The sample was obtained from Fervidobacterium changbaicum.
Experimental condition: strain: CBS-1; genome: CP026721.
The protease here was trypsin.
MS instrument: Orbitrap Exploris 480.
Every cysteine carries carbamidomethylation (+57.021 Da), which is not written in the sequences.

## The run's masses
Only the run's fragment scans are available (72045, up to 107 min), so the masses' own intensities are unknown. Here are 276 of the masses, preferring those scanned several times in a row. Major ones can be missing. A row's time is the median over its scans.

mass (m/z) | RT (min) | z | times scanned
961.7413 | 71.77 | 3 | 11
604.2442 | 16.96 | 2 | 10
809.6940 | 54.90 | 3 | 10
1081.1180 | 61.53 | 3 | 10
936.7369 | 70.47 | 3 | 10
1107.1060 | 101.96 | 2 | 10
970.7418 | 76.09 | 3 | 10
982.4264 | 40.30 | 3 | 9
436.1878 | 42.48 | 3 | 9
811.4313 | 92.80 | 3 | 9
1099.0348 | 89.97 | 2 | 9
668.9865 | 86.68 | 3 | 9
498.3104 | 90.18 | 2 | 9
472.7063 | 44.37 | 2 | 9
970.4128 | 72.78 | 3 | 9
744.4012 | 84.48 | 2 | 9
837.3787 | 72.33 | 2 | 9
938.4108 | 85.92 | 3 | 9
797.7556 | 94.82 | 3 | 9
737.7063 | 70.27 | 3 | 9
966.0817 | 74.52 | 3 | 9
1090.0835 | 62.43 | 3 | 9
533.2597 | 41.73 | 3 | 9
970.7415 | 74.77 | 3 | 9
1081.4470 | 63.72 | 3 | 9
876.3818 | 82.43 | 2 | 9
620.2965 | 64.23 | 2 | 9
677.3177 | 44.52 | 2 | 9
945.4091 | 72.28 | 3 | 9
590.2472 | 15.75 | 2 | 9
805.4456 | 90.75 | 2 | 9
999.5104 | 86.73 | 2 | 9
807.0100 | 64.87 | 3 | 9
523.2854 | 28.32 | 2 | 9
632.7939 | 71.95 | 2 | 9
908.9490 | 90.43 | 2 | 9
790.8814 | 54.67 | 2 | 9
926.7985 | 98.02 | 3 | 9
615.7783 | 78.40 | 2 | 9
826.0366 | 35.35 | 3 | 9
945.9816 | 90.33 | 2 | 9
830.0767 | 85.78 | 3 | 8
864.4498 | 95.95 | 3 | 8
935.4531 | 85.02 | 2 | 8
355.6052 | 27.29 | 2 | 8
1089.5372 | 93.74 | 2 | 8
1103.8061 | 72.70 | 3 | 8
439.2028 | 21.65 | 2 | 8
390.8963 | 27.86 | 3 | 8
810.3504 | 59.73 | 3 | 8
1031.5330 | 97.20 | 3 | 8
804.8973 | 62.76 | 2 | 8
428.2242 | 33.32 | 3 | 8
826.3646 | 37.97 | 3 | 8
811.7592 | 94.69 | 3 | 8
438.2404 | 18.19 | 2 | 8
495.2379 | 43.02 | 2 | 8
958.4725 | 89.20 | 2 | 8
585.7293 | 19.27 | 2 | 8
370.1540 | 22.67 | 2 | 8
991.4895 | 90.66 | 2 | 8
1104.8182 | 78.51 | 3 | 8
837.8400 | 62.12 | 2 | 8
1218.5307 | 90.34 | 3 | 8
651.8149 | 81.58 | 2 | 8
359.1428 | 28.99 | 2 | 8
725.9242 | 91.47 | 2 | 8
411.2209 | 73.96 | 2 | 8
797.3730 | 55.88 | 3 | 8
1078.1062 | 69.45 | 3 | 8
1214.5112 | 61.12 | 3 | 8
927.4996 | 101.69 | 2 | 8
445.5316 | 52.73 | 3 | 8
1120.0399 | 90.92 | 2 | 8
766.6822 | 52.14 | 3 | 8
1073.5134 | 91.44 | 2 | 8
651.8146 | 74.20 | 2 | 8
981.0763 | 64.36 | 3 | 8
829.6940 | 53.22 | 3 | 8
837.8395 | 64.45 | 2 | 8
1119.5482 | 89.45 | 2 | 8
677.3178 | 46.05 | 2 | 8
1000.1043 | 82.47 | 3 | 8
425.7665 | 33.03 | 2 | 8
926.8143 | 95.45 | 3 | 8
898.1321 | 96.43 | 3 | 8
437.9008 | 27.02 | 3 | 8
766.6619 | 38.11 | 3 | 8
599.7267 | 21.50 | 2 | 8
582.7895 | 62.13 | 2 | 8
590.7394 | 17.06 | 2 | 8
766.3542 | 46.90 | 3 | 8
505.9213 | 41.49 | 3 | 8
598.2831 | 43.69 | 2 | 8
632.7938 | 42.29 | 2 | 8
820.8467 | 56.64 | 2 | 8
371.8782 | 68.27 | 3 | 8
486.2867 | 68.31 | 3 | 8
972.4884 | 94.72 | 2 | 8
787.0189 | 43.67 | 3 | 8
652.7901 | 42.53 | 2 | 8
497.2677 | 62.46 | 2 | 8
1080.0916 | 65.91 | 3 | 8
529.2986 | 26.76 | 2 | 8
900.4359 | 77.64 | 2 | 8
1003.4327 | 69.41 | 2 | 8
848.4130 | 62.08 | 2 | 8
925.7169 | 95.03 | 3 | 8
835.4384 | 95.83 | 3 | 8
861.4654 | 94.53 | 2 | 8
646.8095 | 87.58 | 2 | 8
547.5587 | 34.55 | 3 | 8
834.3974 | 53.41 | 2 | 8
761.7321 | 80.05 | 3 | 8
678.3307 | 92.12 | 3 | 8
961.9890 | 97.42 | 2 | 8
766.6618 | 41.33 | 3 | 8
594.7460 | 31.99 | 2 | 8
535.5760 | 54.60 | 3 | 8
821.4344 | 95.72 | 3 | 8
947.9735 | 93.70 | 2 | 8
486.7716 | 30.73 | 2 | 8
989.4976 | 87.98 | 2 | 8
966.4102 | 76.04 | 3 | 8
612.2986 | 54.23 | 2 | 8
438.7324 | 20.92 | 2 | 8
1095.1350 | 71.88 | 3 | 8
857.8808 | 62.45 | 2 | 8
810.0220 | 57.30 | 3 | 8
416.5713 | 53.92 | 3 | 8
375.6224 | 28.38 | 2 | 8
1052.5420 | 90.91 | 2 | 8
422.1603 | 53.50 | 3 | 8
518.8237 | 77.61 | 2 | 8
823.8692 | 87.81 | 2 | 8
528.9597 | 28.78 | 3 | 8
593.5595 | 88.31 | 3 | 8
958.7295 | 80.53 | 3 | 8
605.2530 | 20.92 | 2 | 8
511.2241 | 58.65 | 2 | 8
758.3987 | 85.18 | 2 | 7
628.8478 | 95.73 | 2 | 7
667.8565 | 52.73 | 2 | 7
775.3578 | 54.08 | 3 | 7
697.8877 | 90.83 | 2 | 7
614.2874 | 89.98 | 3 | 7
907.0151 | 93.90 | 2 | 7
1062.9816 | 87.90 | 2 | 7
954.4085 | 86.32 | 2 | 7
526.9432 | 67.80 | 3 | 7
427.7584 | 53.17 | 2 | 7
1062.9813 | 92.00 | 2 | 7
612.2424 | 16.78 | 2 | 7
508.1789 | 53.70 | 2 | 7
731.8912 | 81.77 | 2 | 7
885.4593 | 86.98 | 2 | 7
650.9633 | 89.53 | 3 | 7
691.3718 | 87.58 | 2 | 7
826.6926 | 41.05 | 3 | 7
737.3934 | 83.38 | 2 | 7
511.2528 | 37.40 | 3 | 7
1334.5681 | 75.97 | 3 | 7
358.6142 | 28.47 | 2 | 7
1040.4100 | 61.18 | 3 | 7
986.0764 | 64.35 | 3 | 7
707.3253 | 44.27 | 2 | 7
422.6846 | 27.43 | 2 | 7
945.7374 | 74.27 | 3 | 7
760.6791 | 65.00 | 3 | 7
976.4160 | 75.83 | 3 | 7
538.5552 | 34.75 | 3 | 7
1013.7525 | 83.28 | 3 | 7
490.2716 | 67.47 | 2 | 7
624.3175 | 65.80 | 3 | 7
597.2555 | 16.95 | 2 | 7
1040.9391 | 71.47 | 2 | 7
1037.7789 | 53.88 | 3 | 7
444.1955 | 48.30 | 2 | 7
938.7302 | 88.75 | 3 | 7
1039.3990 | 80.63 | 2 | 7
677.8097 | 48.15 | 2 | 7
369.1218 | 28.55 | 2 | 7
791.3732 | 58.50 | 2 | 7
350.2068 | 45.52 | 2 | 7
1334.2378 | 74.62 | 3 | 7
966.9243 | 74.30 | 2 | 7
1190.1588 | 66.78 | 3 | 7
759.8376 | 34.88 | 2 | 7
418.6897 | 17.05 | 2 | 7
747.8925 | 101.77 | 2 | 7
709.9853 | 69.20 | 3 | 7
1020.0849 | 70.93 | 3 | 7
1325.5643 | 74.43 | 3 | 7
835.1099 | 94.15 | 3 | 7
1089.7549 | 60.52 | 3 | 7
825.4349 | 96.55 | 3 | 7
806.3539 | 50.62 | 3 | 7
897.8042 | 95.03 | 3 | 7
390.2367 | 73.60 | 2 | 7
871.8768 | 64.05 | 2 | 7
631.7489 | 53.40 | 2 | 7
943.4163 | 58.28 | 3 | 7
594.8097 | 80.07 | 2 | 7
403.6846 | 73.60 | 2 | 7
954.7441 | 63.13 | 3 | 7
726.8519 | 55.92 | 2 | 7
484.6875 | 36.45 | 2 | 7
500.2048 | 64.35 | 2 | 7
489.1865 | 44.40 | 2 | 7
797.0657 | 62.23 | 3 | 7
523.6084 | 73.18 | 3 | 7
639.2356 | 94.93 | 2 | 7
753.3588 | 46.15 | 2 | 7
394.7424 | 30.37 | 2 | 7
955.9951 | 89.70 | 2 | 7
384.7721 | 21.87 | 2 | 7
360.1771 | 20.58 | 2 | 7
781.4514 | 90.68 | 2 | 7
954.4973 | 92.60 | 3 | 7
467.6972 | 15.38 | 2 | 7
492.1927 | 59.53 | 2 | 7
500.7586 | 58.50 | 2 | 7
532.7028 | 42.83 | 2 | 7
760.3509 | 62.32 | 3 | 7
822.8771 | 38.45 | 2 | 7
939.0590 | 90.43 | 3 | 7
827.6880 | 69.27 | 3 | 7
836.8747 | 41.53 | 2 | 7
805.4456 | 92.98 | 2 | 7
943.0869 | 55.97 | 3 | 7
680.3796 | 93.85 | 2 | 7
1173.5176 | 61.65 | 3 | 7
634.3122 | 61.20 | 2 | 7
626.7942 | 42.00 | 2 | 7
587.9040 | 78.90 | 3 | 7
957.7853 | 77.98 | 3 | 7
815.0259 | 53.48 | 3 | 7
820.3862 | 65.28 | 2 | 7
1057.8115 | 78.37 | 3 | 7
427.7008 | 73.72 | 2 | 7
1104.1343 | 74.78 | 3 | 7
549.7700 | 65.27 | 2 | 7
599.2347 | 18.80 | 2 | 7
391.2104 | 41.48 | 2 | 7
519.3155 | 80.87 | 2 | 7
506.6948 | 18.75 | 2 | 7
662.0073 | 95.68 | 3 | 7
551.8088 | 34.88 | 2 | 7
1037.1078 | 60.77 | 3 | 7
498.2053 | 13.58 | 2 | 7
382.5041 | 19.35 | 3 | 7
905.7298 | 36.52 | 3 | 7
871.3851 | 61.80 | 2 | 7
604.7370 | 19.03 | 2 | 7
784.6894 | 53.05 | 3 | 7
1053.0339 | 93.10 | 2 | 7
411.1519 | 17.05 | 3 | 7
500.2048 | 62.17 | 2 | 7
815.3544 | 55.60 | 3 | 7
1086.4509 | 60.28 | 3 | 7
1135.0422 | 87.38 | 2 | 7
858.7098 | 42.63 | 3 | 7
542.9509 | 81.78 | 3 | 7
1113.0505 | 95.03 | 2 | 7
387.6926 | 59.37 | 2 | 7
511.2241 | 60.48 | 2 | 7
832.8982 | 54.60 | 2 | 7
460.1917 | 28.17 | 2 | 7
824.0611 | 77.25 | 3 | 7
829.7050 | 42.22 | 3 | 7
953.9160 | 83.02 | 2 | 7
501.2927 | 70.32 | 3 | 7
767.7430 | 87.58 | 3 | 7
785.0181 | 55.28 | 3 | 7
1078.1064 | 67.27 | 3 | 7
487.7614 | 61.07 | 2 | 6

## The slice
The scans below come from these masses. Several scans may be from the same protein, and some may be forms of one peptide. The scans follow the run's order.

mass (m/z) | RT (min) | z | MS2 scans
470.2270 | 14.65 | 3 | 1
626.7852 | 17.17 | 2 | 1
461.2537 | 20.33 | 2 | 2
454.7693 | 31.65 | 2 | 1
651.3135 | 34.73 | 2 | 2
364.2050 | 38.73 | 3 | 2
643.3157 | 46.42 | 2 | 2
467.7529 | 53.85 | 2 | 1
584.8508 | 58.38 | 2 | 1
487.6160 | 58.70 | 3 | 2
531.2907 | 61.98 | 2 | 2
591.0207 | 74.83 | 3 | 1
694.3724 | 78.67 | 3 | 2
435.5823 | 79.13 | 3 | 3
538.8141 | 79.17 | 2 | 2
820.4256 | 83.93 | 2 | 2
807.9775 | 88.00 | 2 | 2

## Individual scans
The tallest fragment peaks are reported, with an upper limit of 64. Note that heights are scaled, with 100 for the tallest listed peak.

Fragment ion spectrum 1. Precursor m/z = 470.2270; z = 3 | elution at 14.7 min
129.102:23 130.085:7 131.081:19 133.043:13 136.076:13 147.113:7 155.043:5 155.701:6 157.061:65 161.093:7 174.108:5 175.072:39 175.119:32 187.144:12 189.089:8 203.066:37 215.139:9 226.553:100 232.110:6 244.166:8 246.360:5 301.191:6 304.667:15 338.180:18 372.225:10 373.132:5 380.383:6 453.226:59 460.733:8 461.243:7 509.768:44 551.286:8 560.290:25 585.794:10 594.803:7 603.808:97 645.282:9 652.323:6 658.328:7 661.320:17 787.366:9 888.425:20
Top hit: SDSTITENETRR
Posterior probability: 99%
Close rivals: none found
Source protein: MarR family transcriptional regulator (CBS1_02130, A0ABX5QQG9)
Peak identities:
ion	m/z
y10(2+)	603.81
y7(2+)	453.23
y8(2+)	509.77
a2	175.07
b2	203.07
y1	175.12
y9(2+)	560.29
y7-NH3	888.43
y5(2+)	338.18
y11(2+)	661.32
int(TI-CO)	187.14
y6-NH3	787.37
int(TI)	215.14
y9-H2O(2+)	551.29
int(ST)	189.09
y5-NH3	658.33
y10-H2O(2+)	594.80
int(ST-CO)	161.09
b4-H2O	373.13

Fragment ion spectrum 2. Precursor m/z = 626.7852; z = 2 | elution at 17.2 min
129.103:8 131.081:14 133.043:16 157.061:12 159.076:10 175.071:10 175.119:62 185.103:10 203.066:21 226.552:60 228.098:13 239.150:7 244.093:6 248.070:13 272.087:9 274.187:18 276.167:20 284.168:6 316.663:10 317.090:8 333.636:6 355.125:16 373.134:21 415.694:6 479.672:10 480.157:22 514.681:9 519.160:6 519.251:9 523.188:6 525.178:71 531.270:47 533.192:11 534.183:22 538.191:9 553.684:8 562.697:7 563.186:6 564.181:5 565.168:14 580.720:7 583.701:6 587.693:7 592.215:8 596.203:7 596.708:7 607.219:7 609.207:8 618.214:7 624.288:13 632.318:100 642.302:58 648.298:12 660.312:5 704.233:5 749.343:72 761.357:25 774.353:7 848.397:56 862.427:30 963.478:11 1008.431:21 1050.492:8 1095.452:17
Top hit: SDSTITENETR
Posterior probability: 99%
Close rivals: none found
Source protein: MarR family transcriptional regulator (CBS1_02130, A0ABX5QQG9)
Peak identities:
ion	m/z
y6	749.34
y1	175.12
y7	862.43
b2	203.07
b4-H2O	373.13
y2	276.17
y5	648.30
y8	963.48
a2	175.07
y4	519.25
b3-H2O	272.09

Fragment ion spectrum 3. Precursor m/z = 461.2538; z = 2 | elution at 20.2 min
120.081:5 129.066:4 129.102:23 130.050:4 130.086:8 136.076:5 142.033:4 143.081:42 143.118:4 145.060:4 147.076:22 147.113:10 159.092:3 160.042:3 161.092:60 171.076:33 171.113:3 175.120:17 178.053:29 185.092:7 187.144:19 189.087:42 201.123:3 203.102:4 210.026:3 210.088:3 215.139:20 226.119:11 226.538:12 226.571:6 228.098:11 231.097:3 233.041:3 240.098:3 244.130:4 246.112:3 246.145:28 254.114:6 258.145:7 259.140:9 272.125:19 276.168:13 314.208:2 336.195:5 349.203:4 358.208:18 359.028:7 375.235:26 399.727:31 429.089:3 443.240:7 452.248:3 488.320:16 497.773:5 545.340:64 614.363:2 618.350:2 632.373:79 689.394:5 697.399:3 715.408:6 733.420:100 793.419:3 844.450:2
Top hit: STTSGLVTR
Posterior probability: 99%
Close rivals: none found
Source protein: MarR family transcriptional regulator (CBS1_02130, A0ABX5QQG9)
Peak identities:
ion	m/z
y7	733.42
y6	632.37
y5	545.34
a2	161.09
b2	189.09
b2-H2O	171.08
y3	375.24
b3-H2O	272.13
y3-NH3	358.21
y1	175.12
y4	488.32
y2	276.17
y2-NH3	259.14
int(SGL)	258.15
int(TT-H2O)	185.09
y7-H2O	715.41
int(GL-CO)	143.12
int(SG)	145.06
int(TT)	203.10
int(GL)	171.11
int(VT)	201.12
precursor-H2O(2+)	452.25
y6-H2O	614.36
int(LVT)	314.21

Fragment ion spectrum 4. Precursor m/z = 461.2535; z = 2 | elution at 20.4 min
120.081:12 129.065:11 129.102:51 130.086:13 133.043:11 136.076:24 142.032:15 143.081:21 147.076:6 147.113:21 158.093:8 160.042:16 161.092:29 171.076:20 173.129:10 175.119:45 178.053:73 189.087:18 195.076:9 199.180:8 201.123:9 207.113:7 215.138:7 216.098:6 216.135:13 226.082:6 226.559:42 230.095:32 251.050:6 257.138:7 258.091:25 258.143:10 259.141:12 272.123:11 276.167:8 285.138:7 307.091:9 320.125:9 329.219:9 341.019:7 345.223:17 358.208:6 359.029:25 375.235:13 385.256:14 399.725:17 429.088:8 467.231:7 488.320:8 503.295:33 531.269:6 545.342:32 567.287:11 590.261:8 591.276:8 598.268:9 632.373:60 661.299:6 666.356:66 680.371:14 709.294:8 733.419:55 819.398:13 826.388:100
Same precursor as scan 3 and at about the same time. The peaks in common include that scan's b2, y1, y2, y3, y4, y5, y6 and y7.
Top hit: STTSGLVTR
Posterior probability: 99%
Close rivals: none found
Source protein: MarR family transcriptional regulator (CBS1_02130, A0ABX5QQG9)
Peak identities:
ion	m/z
y6	632.37
y7	733.42
y1	175.12
y5	545.34
a2	161.09
b2-H2O	171.08
b2	189.09
y3	375.24
y2-NH3	259.14
b3-H2O	272.12
int(SGL)	258.14
y4	488.32
y1-NH3	158.09
y2	276.17
y3-NH3	358.21

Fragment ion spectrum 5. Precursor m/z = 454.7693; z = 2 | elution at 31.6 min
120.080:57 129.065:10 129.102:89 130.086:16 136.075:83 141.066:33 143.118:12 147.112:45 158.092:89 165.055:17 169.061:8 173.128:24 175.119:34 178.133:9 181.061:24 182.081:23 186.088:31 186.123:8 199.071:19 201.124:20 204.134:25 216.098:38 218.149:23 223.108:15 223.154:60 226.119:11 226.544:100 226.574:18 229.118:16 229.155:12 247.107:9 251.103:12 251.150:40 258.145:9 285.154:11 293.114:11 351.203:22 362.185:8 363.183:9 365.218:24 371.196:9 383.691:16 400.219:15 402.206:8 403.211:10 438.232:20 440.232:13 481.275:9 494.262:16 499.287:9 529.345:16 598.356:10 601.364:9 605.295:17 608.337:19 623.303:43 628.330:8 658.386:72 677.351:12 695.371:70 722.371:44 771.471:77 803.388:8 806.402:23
Top hit: HLEQLLR
Posterior probability: 90%
Close rivals: none found
Source protein: MarR family transcriptional regulator (CBS1_02130, A0ABX5QQG9)
Peak identities:
ion	m/z
y1-NH3	158.09
y6	771.47
y5	658.39
a2	223.15
b2	251.15
y1	175.12
y4	529.35
b3-H2O	362.19

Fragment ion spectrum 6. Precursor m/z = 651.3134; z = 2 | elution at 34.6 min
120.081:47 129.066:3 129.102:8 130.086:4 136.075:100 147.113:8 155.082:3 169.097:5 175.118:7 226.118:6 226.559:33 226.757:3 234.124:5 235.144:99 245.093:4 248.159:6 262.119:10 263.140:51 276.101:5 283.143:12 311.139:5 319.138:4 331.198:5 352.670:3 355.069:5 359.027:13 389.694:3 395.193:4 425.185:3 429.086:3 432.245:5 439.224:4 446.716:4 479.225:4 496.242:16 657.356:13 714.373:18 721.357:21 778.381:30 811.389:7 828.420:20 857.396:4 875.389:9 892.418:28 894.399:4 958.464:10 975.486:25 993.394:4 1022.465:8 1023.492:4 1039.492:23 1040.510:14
Top hit: VYFNGPQTM(ox)TK
Posterior probability: 99%
Close rivals: none found
Source protein: MarR family transcriptional regulator (CBS1_02130, A0ABX5QQG9)
Peak identities:
ion	m/z
Y immonium	136.08
a2	235.14
b2	263.14
F immonium	120.08
y7	778.38
y8	892.42
y9-CH4SO	975.49
y9	1039.49
y6	721.36
y8-CH4SO	828.42
y4	496.24
y6-CH4SO	657.36
int(GPQ)	283.14
int(FN)	262.12
y8-NH3	875.39
y9-NH3	1022.47
y1-H2O	129.10
y1	147.11
y2	248.16
int(PQ)	226.12
y3-CH4SO	331.20
y4-CH4SO	432.25
int(FN-CO)	234.12
int(YF)	311.14
y8(2+)	446.72
y4-NH3	479.23
y3	395.19
y1-NH3	130.09
int(GP)	155.08
y7(2+)	389.69
y6-NH3(2+)	352.67
int(YFN)	425.19

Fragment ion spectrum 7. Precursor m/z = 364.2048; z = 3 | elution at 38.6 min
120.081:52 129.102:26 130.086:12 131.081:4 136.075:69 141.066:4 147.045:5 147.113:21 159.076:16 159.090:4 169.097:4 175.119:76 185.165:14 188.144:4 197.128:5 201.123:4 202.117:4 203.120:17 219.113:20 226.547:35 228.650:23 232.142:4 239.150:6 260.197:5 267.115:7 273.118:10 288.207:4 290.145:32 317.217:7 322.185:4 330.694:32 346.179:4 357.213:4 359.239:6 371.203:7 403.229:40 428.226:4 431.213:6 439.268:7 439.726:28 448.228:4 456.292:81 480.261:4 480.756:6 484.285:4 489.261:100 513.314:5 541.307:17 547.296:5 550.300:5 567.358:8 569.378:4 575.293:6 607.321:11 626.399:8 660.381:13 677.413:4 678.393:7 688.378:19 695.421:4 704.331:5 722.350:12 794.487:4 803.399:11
Top hit: LVRDGFLDR
Posterior probability: 99%
Close rivals: none found
Source protein: MarR family transcriptional regulator (CBS1_02130, A0ABX5QQG9)
Peak identities:
ion	m/z
y8(2+)	489.26
a4	456.29
y1	175.12
F immonium	120.08
y3	403.23
y2	290.15
y7(2+)	439.73
b6	688.38
b5	541.31
a2	185.17
a6	660.38
y6	722.35
y5	607.32
y2-NH3	273.12
int(VRD)	371.20
y7-NH3(2+)	431.21
a5	513.31
y4	550.30
y6-H2O	704.33
y3(2+)	202.12
y8-H2O(2+)	480.26
int(VRDG)	428.23
b4	484.29

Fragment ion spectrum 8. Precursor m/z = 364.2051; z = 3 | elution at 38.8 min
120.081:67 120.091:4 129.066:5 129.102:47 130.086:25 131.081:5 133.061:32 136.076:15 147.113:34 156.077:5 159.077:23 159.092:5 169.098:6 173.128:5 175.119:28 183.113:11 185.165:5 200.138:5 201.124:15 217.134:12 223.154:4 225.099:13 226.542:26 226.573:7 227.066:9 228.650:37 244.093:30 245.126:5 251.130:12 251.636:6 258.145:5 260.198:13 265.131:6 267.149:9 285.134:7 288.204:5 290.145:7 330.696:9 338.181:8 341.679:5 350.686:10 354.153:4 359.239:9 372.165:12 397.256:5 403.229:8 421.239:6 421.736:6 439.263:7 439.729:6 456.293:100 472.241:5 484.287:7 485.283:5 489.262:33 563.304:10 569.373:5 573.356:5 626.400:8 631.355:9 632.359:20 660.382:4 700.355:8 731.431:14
The same precursor as scan 7 and at about the same time. The peaks in common include that scan's b4, y1, y2, y3, y7(2+) and y8(2+).
Top hit: LVRDGFLDR
Posterior probability: 99%
Close rivals: none found
Source protein: MarR family transcriptional regulator (CBS1_02130, A0ABX5QQG9)
Peak identities:
ion	m/z
a4	456.29
F immonium	120.08
y8(2+)	489.26
y1	175.12
y3	403.23
b4	484.29
y2	290.15
y7(2+)	439.73
a2	185.17

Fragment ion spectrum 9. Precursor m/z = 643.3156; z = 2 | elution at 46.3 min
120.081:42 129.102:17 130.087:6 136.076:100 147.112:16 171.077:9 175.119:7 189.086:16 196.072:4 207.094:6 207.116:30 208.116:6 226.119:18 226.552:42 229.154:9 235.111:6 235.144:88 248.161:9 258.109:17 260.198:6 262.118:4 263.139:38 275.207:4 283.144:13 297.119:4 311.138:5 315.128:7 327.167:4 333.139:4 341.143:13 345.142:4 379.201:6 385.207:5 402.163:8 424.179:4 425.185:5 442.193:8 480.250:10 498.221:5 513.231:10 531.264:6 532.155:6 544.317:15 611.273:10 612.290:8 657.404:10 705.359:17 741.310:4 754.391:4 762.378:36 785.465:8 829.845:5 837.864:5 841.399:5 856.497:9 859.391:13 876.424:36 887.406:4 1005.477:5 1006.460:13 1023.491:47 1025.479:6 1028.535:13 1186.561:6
Against scan 6, this peptide measures about 16.00 Da lighter. Recurring here: that scan's b2, y1 and y2. Moved by the same mass: that scan's y3 to 379.20, y4 to 480.25, y6 to 705.36, y7 to 762.38, y8 to 876.42.
Top hit: VYFNGPQTMTK
Posterior probability: 99%
Close rivals: none found
Source protein: MarR family transcriptional regulator (CBS1_02130, A0ABX5QQG9)
Peak identities:
ion	m/z
Y immonium	136.08
a2	235.14
y9	1023.49
F immonium	120.08
b2	263.14
y8	876.42
y7	762.38
int(PQ)	226.12
y6	705.36
y1-H2O	129.10
y1	147.11
y9-NH3	1006.46
y8-NH3	859.39
int(YF-CO)	283.14
y4	480.25
y2	248.16
y10	1186.56
y1-NH3	130.09
y3	379.20
int(YF)	311.14
y9-H2O	1005.48
int(YFN)	425.19
int(FN)	262.12
int(PQT)	327.17

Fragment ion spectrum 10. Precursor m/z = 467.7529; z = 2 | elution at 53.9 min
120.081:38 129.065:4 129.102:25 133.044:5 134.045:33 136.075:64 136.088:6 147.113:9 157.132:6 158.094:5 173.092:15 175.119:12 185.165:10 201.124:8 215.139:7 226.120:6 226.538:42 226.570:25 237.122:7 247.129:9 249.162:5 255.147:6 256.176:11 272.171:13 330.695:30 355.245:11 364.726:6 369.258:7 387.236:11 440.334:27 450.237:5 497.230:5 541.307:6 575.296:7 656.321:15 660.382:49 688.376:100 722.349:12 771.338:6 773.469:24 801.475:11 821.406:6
Compared with scan 7, this peptide measures about 156.10 Da lighter. The peaks in common include scan 7's b5 and b6. Moved by the same mass: scan 7's y2 to 134.05 (y1 here), y3 to 247.13 (y2 here).
Top hit: LVRDGFLD
Posterior probability: 99%
Close rivals: none found
Source protein: MarR family transcriptional regulator (CBS1_02130, A0ABX5QQG9)
Peak identities:
ion	m/z
b6	688.38
a6	660.38
F immonium	120.08
y1	134.05
a7	773.47
y6	722.35
b7	801.48
a2	185.17
y2	247.13
b3	369.26
b5	541.31
y7	821.41

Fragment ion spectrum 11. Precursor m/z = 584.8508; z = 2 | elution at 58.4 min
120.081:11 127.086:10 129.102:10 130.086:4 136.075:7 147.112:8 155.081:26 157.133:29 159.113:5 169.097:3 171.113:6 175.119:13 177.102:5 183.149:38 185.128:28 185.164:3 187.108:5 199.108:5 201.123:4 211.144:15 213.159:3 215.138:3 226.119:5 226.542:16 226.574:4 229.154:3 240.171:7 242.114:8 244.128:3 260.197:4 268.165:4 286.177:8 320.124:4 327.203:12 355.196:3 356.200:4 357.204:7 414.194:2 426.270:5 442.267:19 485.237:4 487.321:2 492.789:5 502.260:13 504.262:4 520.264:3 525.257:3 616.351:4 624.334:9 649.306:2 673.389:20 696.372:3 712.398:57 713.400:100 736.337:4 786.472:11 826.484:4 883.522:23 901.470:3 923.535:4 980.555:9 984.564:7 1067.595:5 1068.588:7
Top hit: AITPLGEQVIK
Posterior probability: 99%
Close rivals: none found
Source protein: MarR family transcriptional regulator (CBS1_02130, A0ABX5QQG9)
Peak identities:
ion	m/z
a2	157.13
b2	185.13
y8	883.52
y6	673.39
y8(2+)	442.27
y7	786.47
y1-H2O	129.10
int(PLGEQV)	624.33
y1	147.11
b3	286.18
y9	984.56
y9(2+)	492.79
b3-H2O	268.17
y1-NH3	130.09
y2	260.20
y4	487.32

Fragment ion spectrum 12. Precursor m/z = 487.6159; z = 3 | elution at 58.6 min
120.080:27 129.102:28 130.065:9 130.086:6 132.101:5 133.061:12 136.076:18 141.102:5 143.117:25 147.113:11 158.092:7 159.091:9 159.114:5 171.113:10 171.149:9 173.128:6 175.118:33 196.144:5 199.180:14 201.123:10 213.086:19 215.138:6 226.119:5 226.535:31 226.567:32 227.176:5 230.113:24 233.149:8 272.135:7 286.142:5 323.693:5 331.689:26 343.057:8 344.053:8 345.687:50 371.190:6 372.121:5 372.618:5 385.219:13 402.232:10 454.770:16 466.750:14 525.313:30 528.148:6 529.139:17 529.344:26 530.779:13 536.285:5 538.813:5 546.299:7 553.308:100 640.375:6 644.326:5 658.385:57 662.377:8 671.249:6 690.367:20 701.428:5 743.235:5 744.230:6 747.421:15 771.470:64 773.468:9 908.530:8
Compared with scan 5, the neutral mass is about 552.30 Da heavier. The peaks in common include that scan's y1, y4, y5 and y6.
Top hit: RDLPAHLEQLLR
Posterior probability: 99%
Close rivals: none found
Source protein: MarR family transcriptional regulator (CBS1_02130, A0ABX5QQG9)
Peak identities:
ion	m/z
b5	553.31
y6	771.47
y5	658.39
b6(2+)	345.69
y1	175.12
a5	525.31
y4	529.34
b6	690.37
y7(2+)	454.77
b8(2+)	466.75
int(LL-CO)	199.18
b3	385.22
b9(2+)	530.78
b7(2+)	402.23
y7	908.53
a6	662.38
b2	272.14
y1-NH3	158.09
int(LEQ)	371.19
y5-H2O	640.38
int(LL)	227.18
b5-NH3	536.29
y9(2+)	538.81

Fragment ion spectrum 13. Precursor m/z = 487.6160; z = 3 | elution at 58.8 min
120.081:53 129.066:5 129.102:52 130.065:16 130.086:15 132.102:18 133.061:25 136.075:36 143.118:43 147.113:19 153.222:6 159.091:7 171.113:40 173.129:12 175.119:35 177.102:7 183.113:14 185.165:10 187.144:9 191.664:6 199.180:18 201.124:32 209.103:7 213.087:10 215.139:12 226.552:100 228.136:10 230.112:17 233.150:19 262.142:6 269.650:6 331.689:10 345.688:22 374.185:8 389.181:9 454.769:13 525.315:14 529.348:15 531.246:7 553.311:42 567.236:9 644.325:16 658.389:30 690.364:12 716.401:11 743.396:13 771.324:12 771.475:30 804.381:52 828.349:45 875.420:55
The same precursor as scan 12 and at about the same time. Shared peaks include scan 12's b5, b6, b6(2+), y1, y4, y5, y6 and y7(2+).
Top hit: RDLPAHLEQLLR
Posterior probability: 90%
Close rivals: none found
Source protein: MarR family transcriptional regulator (CBS1_02130, A0ABX5QQG9)
Peak identities:
ion	m/z
b5	553.31
y1	175.12
y5	658.39
y6	771.48
b6(2+)	345.69
y4	529.35
a5	525.32
y7(2+)	454.77
b6	690.36

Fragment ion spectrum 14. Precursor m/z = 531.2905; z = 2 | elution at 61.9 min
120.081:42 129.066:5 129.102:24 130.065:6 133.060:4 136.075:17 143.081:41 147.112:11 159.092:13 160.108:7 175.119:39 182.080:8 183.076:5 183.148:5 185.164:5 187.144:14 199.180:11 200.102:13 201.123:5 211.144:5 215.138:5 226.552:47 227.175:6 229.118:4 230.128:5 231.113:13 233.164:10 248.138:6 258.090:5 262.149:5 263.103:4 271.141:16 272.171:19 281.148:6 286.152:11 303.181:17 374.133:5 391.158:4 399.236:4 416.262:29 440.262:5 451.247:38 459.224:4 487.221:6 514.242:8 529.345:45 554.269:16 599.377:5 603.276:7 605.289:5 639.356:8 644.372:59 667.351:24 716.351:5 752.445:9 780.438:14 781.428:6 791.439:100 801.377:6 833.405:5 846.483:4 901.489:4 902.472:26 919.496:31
Top hit: AAQFDLLQR
Posterior probability: 99%
Close rivals: none found
Source protein: MarR family transcriptional regulator (CBS1_02130, A0ABX5QQG9)
Peak identities:
ion	m/z
y6	791.44
y5	644.37
y4	529.35
F immonium	120.08
b2	143.08
y1	175.12
y7-H2O(2+)	451.25
y7	919.50
y3	416.26
y7-NH3	902.47
b3	271.14
int(AQ)	200.10
y2-NH3	286.15
int(LL-CO)	199.18
int(LL)	227.18
int(DL-CO)	201.12
y3-NH3	399.24
int(DL)	229.12
y7-H2O	901.49
int(FD)	263.10
int(QFD)	391.16

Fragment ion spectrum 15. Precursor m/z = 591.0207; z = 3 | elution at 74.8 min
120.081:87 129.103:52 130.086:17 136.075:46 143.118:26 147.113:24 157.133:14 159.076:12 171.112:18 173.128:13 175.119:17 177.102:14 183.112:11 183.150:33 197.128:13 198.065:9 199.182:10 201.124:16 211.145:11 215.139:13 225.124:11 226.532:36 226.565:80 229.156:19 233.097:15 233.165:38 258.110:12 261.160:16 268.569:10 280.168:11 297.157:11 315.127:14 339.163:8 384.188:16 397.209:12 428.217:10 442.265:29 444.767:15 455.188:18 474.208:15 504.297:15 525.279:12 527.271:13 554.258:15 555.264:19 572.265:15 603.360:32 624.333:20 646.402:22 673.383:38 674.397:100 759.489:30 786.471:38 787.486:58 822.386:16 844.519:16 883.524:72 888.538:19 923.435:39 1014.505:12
Against scan 11, the neutral mass is about 602.35 Da heavier. Recurring here: that scan's y1, y6, y7, y8 and y8(2+). Moved by the same mass: that scan's b2 to 787.49 (b7 here), b3 to 888.54 (b8 here).
Top hit: RVFTVAITPLGEQVIK
Posterior probability: 99%
Close rivals: none found
Source protein: MarR family transcriptional regulator (CBS1_02130, A0ABX5QQG9)
Peak identities:
ion	m/z
b6	674.40
b2-NH3(2+)	120.08
y8	883.52
b7	787.49
y1-H2O	129.10
y7	786.47
y6	673.38
b5	603.36
a7	759.49
y8(2+)	442.27
y1	147.11
a6	646.40
int(PLGEQV)	624.33
b8	888.54
y1-NH3	130.09
b8(2+)	444.77
b4	504.30
int(GEQ)	315.13
int(PLGE)	397.21

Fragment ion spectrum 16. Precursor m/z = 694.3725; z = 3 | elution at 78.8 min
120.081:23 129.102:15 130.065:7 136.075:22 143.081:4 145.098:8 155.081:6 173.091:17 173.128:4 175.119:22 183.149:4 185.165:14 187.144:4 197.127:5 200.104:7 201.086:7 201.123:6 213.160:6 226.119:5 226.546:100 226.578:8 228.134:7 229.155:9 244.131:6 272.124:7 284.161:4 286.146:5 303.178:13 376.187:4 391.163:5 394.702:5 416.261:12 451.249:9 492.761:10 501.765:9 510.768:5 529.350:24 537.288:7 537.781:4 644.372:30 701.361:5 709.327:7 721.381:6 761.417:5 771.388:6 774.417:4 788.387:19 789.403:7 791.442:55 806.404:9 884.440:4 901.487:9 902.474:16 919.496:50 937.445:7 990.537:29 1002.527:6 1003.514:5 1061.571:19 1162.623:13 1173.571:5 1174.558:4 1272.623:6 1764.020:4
Compared with scan 14, the neutral mass is about 1019.53 Da heavier. The peaks in common include scan 14's y1, y3, y4, y5 and y6. Shifted by that mass: scan 14's b2 to 1162.62 (b11 here).
Top hit: EALKNYSITAAQFDLLQR
Posterior probability: 99%
Close rivals: none found
Source protein: MarR family transcriptional regulator (CBS1_02130, A0ABX5QQG9)
Peak identities:
ion	m/z
y6	791.44
b8	919.50
y5	644.37
y8	990.54
y4	529.35
F immonium	120.08
Y immonium	136.08
y1	175.12
b7-H2O	788.39
y9	1061.57
a2	173.09
b11	1162.62
y2	303.18
y3	416.26
b8-H2O	901.49
b7	806.40
b9-H2O(2+)	501.77
int(AQ)	200.10
b10-H2O(2+)	537.29
b2	201.09
int(SI)	201.12
int(TAA)	244.13
b9-H2O	1002.53
b7-H2O(2+)	394.70
b9-NH3	1003.51
b6-H2O	701.36
b9(2+)	510.77
int(TAA-H2O)	226.12
int(QFD)	391.16
int(AA)	143.08
y6-NH3	774.42
b10-NH3(2+)	537.78
int(FDL)	376.19
int(SI-CO)	173.13

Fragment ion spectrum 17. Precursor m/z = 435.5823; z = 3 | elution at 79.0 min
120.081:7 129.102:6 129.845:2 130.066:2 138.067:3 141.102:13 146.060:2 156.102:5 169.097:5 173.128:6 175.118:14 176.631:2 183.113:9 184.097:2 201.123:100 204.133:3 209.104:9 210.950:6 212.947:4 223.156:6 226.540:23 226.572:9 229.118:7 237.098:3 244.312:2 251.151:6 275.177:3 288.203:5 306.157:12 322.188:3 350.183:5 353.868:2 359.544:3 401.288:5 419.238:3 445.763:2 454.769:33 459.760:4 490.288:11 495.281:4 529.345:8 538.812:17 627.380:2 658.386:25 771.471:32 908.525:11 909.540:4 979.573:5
Relative to scan 12, the neutral mass is about 156.10 Da lighter. The peaks in common include that scan's y1, y4, y5, y6, y7, y7(2+) and y9(2+). Shifted by that mass: that scan's b3 to 229.12 (b2 here).
Top hit: DLPAHLEQLLR
Posterior probability: 99%
Close rivals: none found
Source protein: MarR family transcriptional regulator (CBS1_02130, A0ABX5QQG9)
Peak identities:
ion	m/z
a2	201.12
y7(2+)	454.77
y6	771.47
y5	658.39
y9(2+)	538.81
y1	175.12
int(PA-CO)	141.10
int(PAH)	306.16
y8(2+)	490.29
y7	908.53
int(AH)	209.10
y4	529.35
b2	229.12
int(HL)	251.15
int(HL-CO)	223.16
y2	288.20
y3	401.29
y8	979.57
int(PA)	169.10
int(LPAH)	419.24
y9(3+)	359.54
int(AHL)	322.19
y7-H2O(2+)	445.76

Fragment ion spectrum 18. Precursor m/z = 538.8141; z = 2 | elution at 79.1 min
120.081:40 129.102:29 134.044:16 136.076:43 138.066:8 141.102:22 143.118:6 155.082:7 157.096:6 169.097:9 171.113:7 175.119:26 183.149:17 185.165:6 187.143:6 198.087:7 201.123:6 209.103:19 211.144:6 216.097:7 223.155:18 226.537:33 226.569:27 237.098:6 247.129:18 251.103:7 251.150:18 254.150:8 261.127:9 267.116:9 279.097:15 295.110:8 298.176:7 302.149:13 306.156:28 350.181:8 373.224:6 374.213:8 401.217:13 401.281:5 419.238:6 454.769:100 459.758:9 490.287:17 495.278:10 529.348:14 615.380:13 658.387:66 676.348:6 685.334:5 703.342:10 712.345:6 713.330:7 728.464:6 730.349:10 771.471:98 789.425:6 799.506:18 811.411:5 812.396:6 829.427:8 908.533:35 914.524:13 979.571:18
Against scan 5, the neutral mass is about 168.09 Da heavier. Recurring here: scan 5's y1, y4, y5 and y6. Shifted by that mass: that scan's b2 to 419.24 (b4 here).
Top hit: PAHLEQLLR
Posterior probability: 99%
Close rivals: none found
Source protein: MarR family transcriptional regulator (CBS1_02130, A0ABX5QQG9)
Peak identities:
ion	m/z
y7(2+)	454.77
y6	771.47
y5	658.39
y7	908.53
b3	306.16
y1	175.12
a2	141.10
int(AH)	209.10
int(HL-CO)	223.16
int(HL)	251.15
y8	979.57
y8(2+)	490.29
y4	529.35
b2	169.10
b4	419.24
b7	789.43
b6	676.35

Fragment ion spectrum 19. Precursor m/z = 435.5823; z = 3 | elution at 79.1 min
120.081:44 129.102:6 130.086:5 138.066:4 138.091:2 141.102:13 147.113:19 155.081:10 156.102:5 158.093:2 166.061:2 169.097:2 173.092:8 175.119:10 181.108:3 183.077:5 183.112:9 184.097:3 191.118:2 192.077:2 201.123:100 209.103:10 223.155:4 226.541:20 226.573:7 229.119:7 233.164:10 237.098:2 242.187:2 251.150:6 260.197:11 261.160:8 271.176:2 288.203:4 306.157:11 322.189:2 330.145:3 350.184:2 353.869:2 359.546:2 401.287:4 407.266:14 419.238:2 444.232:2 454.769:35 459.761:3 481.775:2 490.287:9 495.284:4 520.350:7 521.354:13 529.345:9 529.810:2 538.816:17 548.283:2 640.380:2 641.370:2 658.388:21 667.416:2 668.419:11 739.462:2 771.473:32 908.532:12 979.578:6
Same precursor as scan 17 and at about the same time. Shared peaks include that scan's y4, y5, y6, y7, y7(2+), y8(2+), y9(2+) and y9(3+).
Top hit: DLPAHLEQLLR
Posterior probability: 99%
Close rivals: none found
Source protein: MarR family transcriptional regulator (CBS1_02130, A0ABX5QQG9)
Peak identities:
ion	m/z
a2	201.12
y7(2+)	454.77
y6	771.47
y5	658.39
y9(2+)	538.82
int(PA-CO)	141.10
y7	908.53
int(PAH)	306.16
int(AH)	209.10
y1	175.12
y8(2+)	490.29
y4	529.35
b2	229.12
int(HL)	251.15
y2	288.20
int(HL-CO)	223.16
y3	401.29
int(AH-CO)	181.11
int(PAHLE)	548.28
y9-H2O(2+)	529.81
y5-H2O	640.38
y2-NH3	271.18
y9(3+)	359.55
int(PA)	169.10
int(AHL)	322.19
y1-NH3	158.09
y8-NH3(2+)	481.78
int(LPAH)	419.24

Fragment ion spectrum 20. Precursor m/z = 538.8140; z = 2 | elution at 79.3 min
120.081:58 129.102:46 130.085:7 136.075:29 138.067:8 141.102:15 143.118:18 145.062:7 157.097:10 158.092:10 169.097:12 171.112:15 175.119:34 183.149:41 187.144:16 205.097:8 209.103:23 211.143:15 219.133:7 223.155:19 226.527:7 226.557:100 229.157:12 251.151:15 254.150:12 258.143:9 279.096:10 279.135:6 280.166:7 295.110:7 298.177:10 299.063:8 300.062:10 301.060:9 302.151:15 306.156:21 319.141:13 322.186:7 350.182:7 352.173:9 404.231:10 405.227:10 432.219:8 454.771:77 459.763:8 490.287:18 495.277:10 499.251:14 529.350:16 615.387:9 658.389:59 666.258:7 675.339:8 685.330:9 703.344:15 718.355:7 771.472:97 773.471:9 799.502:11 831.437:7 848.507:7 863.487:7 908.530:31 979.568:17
The same precursor as scan 18 and at about the same time. The peaks in common include that scan's y1, y4, y5, y6, y7, y7(2+), y8 and y8(2+).
Top hit: PAHLEQLLR
Posterior probability: 99%
Close rivals: none found
Source protein: MarR family transcriptional regulator (CBS1_02130, A0ABX5QQG9)
Peak identities:
ion	m/z
y6	771.47
y7(2+)	454.77
y5	658.39
y1	175.12
y7	908.53
b3	306.16
y8(2+)	490.29
y8	979.57
y4	529.35
a2	141.10
b2	169.10
y1-NH3	158.09
int(AHL)	322.19

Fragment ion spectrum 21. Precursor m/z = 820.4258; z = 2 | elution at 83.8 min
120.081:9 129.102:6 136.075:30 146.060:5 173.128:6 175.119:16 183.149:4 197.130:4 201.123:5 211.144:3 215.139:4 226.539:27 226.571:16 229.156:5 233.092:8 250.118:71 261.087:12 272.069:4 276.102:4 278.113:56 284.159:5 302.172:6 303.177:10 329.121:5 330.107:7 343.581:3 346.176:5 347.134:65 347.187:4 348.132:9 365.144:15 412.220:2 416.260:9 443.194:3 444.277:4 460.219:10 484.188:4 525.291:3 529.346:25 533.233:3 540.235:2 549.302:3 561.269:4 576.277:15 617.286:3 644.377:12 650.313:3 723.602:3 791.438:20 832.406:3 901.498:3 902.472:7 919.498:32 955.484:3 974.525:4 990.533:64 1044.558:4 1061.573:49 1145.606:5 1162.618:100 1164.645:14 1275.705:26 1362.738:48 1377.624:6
Against scan 16, this peptide measures about 441.26 Da lighter. Shared peaks include scan 16's y1, y2, y3, y4, y5, y6, y8 and y9. Shifted by that mass: scan 16's b7 to 365.14 (b3 here).
Top hit: NYSITAAQFDLLQR
Posterior probability: 99%
Close rivals: none found
Source protein: MarR family transcriptional regulator (CBS1_02130, A0ABX5QQG9)
Peak identities:
ion	m/z
y10	1162.62
a2	250.12
b3-H2O	347.13
y8	990.53
b2	278.11
y9	1061.57
y12	1362.74
y7	919.50
Y immonium	136.08
y11	1275.71
y4	529.35
y6	791.44
y1	175.12
b3	365.14
b2-NH3	261.09
y5	644.38
b4-H2O	460.22
y2	303.18
y3	416.26
F immonium	120.08
y7-NH3	902.47
int(SI-CO)	173.13
int(SIT)	302.17
int(SIT-H2O)	284.16
int(SI)	201.12
int(IT)	215.14
int(IT-H2O)	197.13
b5-H2O	561.27
b6	650.31

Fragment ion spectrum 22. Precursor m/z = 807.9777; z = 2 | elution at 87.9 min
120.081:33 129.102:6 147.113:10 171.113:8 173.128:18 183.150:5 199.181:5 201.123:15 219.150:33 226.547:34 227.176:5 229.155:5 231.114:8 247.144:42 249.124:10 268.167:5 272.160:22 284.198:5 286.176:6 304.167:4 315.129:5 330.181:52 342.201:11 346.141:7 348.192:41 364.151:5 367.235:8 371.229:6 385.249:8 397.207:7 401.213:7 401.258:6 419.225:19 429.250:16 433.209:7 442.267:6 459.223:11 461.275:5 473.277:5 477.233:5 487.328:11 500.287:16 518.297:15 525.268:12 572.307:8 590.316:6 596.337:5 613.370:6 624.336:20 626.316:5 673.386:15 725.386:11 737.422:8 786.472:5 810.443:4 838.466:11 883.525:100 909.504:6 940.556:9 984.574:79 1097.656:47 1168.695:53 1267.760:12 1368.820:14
Against scan 15, this peptide measures about 156.10 Da lighter. Shared peaks include that scan's y1, y6, y7, y8 and y8(2+). Shifted by that mass: that scan's b4 to 348.19 (b3 here), b6 to 518.30 (b5 here).
Top hit: VFTVAITPLGEQVIK
Posterior probability: 99%
Close rivals: none found
Source protein: MarR family transcriptional regulator (CBS1_02130, A0ABX5QQG9)
Peak identities:
ion	m/z
y8	883.53
y9	984.57
y11	1168.70
b3-H2O	330.18
y10	1097.66
b2	247.14
b3	348.19
a2	219.15
F immonium	120.08
int(TVA)	272.16
int(PLGEQV)	624.34
int(TV-CO)	173.13
b4-H2O	429.25
b5-H2O	500.29
y6	673.39
int(TV)	201.12
b5	518.30
y13	1368.82
int(PLGEQ)	525.27
y12	1267.76
y4	487.33
int(FT)	249.12
y1	147.11
int(FT-H2O)	231.11
int(VA)	171.11
int(PLGE)	397.21
y1-H2O	129.10
b6-H2O	613.37
y8(2+)	442.27
int(AIT)	286.18
int(VAI)	284.20
y7	786.47
int(PLG)	268.17
int(GEQ)	315.13

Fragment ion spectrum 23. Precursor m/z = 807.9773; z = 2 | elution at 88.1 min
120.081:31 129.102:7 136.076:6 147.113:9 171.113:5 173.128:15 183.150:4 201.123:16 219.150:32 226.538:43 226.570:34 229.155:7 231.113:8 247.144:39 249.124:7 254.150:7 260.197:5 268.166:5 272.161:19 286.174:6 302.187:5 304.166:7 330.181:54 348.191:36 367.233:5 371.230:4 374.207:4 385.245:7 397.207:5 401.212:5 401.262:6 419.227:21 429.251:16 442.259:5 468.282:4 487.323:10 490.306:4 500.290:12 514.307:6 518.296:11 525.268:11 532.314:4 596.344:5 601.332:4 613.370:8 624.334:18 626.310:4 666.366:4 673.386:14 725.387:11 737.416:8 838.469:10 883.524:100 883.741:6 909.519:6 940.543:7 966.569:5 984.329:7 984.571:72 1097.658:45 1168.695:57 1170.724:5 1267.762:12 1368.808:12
The same precursor as scan 22 and at about the same time. Recurring here: scan 22's y4, y6, y8, y9, y10, y11, y12 and y13.
Top hit: VFTVAITPLGEQVIK
Posterior probability: 99%
Close rivals: none found
Source protein: MarR family transcriptional regulator (CBS1_02130, A0ABX5QQG9)
Peak identities:
ion	m/z
y8	883.52
y9	984.57
y11	1168.70
b3-H2O	330.18
y10	1097.66
b2	247.14
b3	348.19
a2	219.15
F immonium	120.08
int(FTVA)	419.23
int(TVA)	272.16
int(PLGEQV)	624.33
int(TV)	201.12
b4-H2O	429.25
int(TV-CO)	173.13
y6	673.39
y13	1368.81
b5-H2O	500.29
y12	1267.76
int(PLGEQ)	525.27
b5	518.30
y4	487.32
y1	147.11
int(FT-H2O)	231.11
b6-H2O	613.37
y1-H2O	129.10
int(TVA-H2O)	254.15
int(FT)	249.12
int(TVAI)	385.25
int(AIT)	286.17
int(VA)	171.11
int(PLG)	268.17
y2	260.20
int(PLGE)	397.21
y9-H2O	966.57

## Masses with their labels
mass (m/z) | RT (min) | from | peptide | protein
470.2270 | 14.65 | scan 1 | SDSTITENETRR | MarR family transcriptional regulator (A0ABX5QQG9)
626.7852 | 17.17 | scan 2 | SDSTITENETR | MarR family transcriptional regulator (A0ABX5QQG9)
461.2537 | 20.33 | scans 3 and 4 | STTSGLVTR | MarR family transcriptional regulator (A0ABX5QQG9)
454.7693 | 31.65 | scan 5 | HLEQLLR | MarR family transcriptional regulator (A0ABX5QQG9)
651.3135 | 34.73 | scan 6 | VYFNGPQTM(ox)TK | MarR family transcriptional regulator (A0ABX5QQG9)
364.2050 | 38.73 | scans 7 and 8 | LVRDGFLDR | MarR family transcriptional regulator (A0ABX5QQG9)
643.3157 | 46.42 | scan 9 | VYFNGPQTMTK | MarR family transcriptional regulator (A0ABX5QQG9)
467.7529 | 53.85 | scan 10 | LVRDGFLD | MarR family transcriptional regulator (A0ABX5QQG9)
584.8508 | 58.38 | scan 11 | AITPLGEQVIK | MarR family transcriptional regulator (A0ABX5QQG9)
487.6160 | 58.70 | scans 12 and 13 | RDLPAHLEQLLR | MarR family transcriptional regulator (A0ABX5QQG9)
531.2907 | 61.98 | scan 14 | AAQFDLLQR | MarR family transcriptional regulator (A0ABX5QQG9)
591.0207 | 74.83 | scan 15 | RVFTVAITPLGEQVIK | MarR family transcriptional regulator (A0ABX5QQG9)
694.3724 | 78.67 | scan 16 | EALKNYSITAAQFDLLQR | MarR family transcriptional regulator (A0ABX5QQG9)
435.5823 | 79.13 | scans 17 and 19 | DLPAHLEQLLR | MarR family transcriptional regulator (A0ABX5QQG9)
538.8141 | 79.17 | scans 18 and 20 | PAHLEQLLR | MarR family transcriptional regulator (A0ABX5QQG9)
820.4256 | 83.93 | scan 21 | NYSITAAQFDLLQR | MarR family transcriptional regulator (A0ABX5QQG9)
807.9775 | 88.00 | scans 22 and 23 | VFTVAITPLGEQVIK | MarR family transcriptional regulator (A0ABX5QQG9)

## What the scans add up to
- Scans 1, 2, 3, 4, 5, 6, 7, 8, 9, 10, 11, 12, 13, 14, 15, 16, 17, 18, 19, 20, 21, 22 and 23: 16 peptides of MarR family transcriptional regulator (CBS1_02130, A0ABX5QQG9). These scans cover residues 3-25, 37-65, 75-92 and 100-115 of its 156 residues.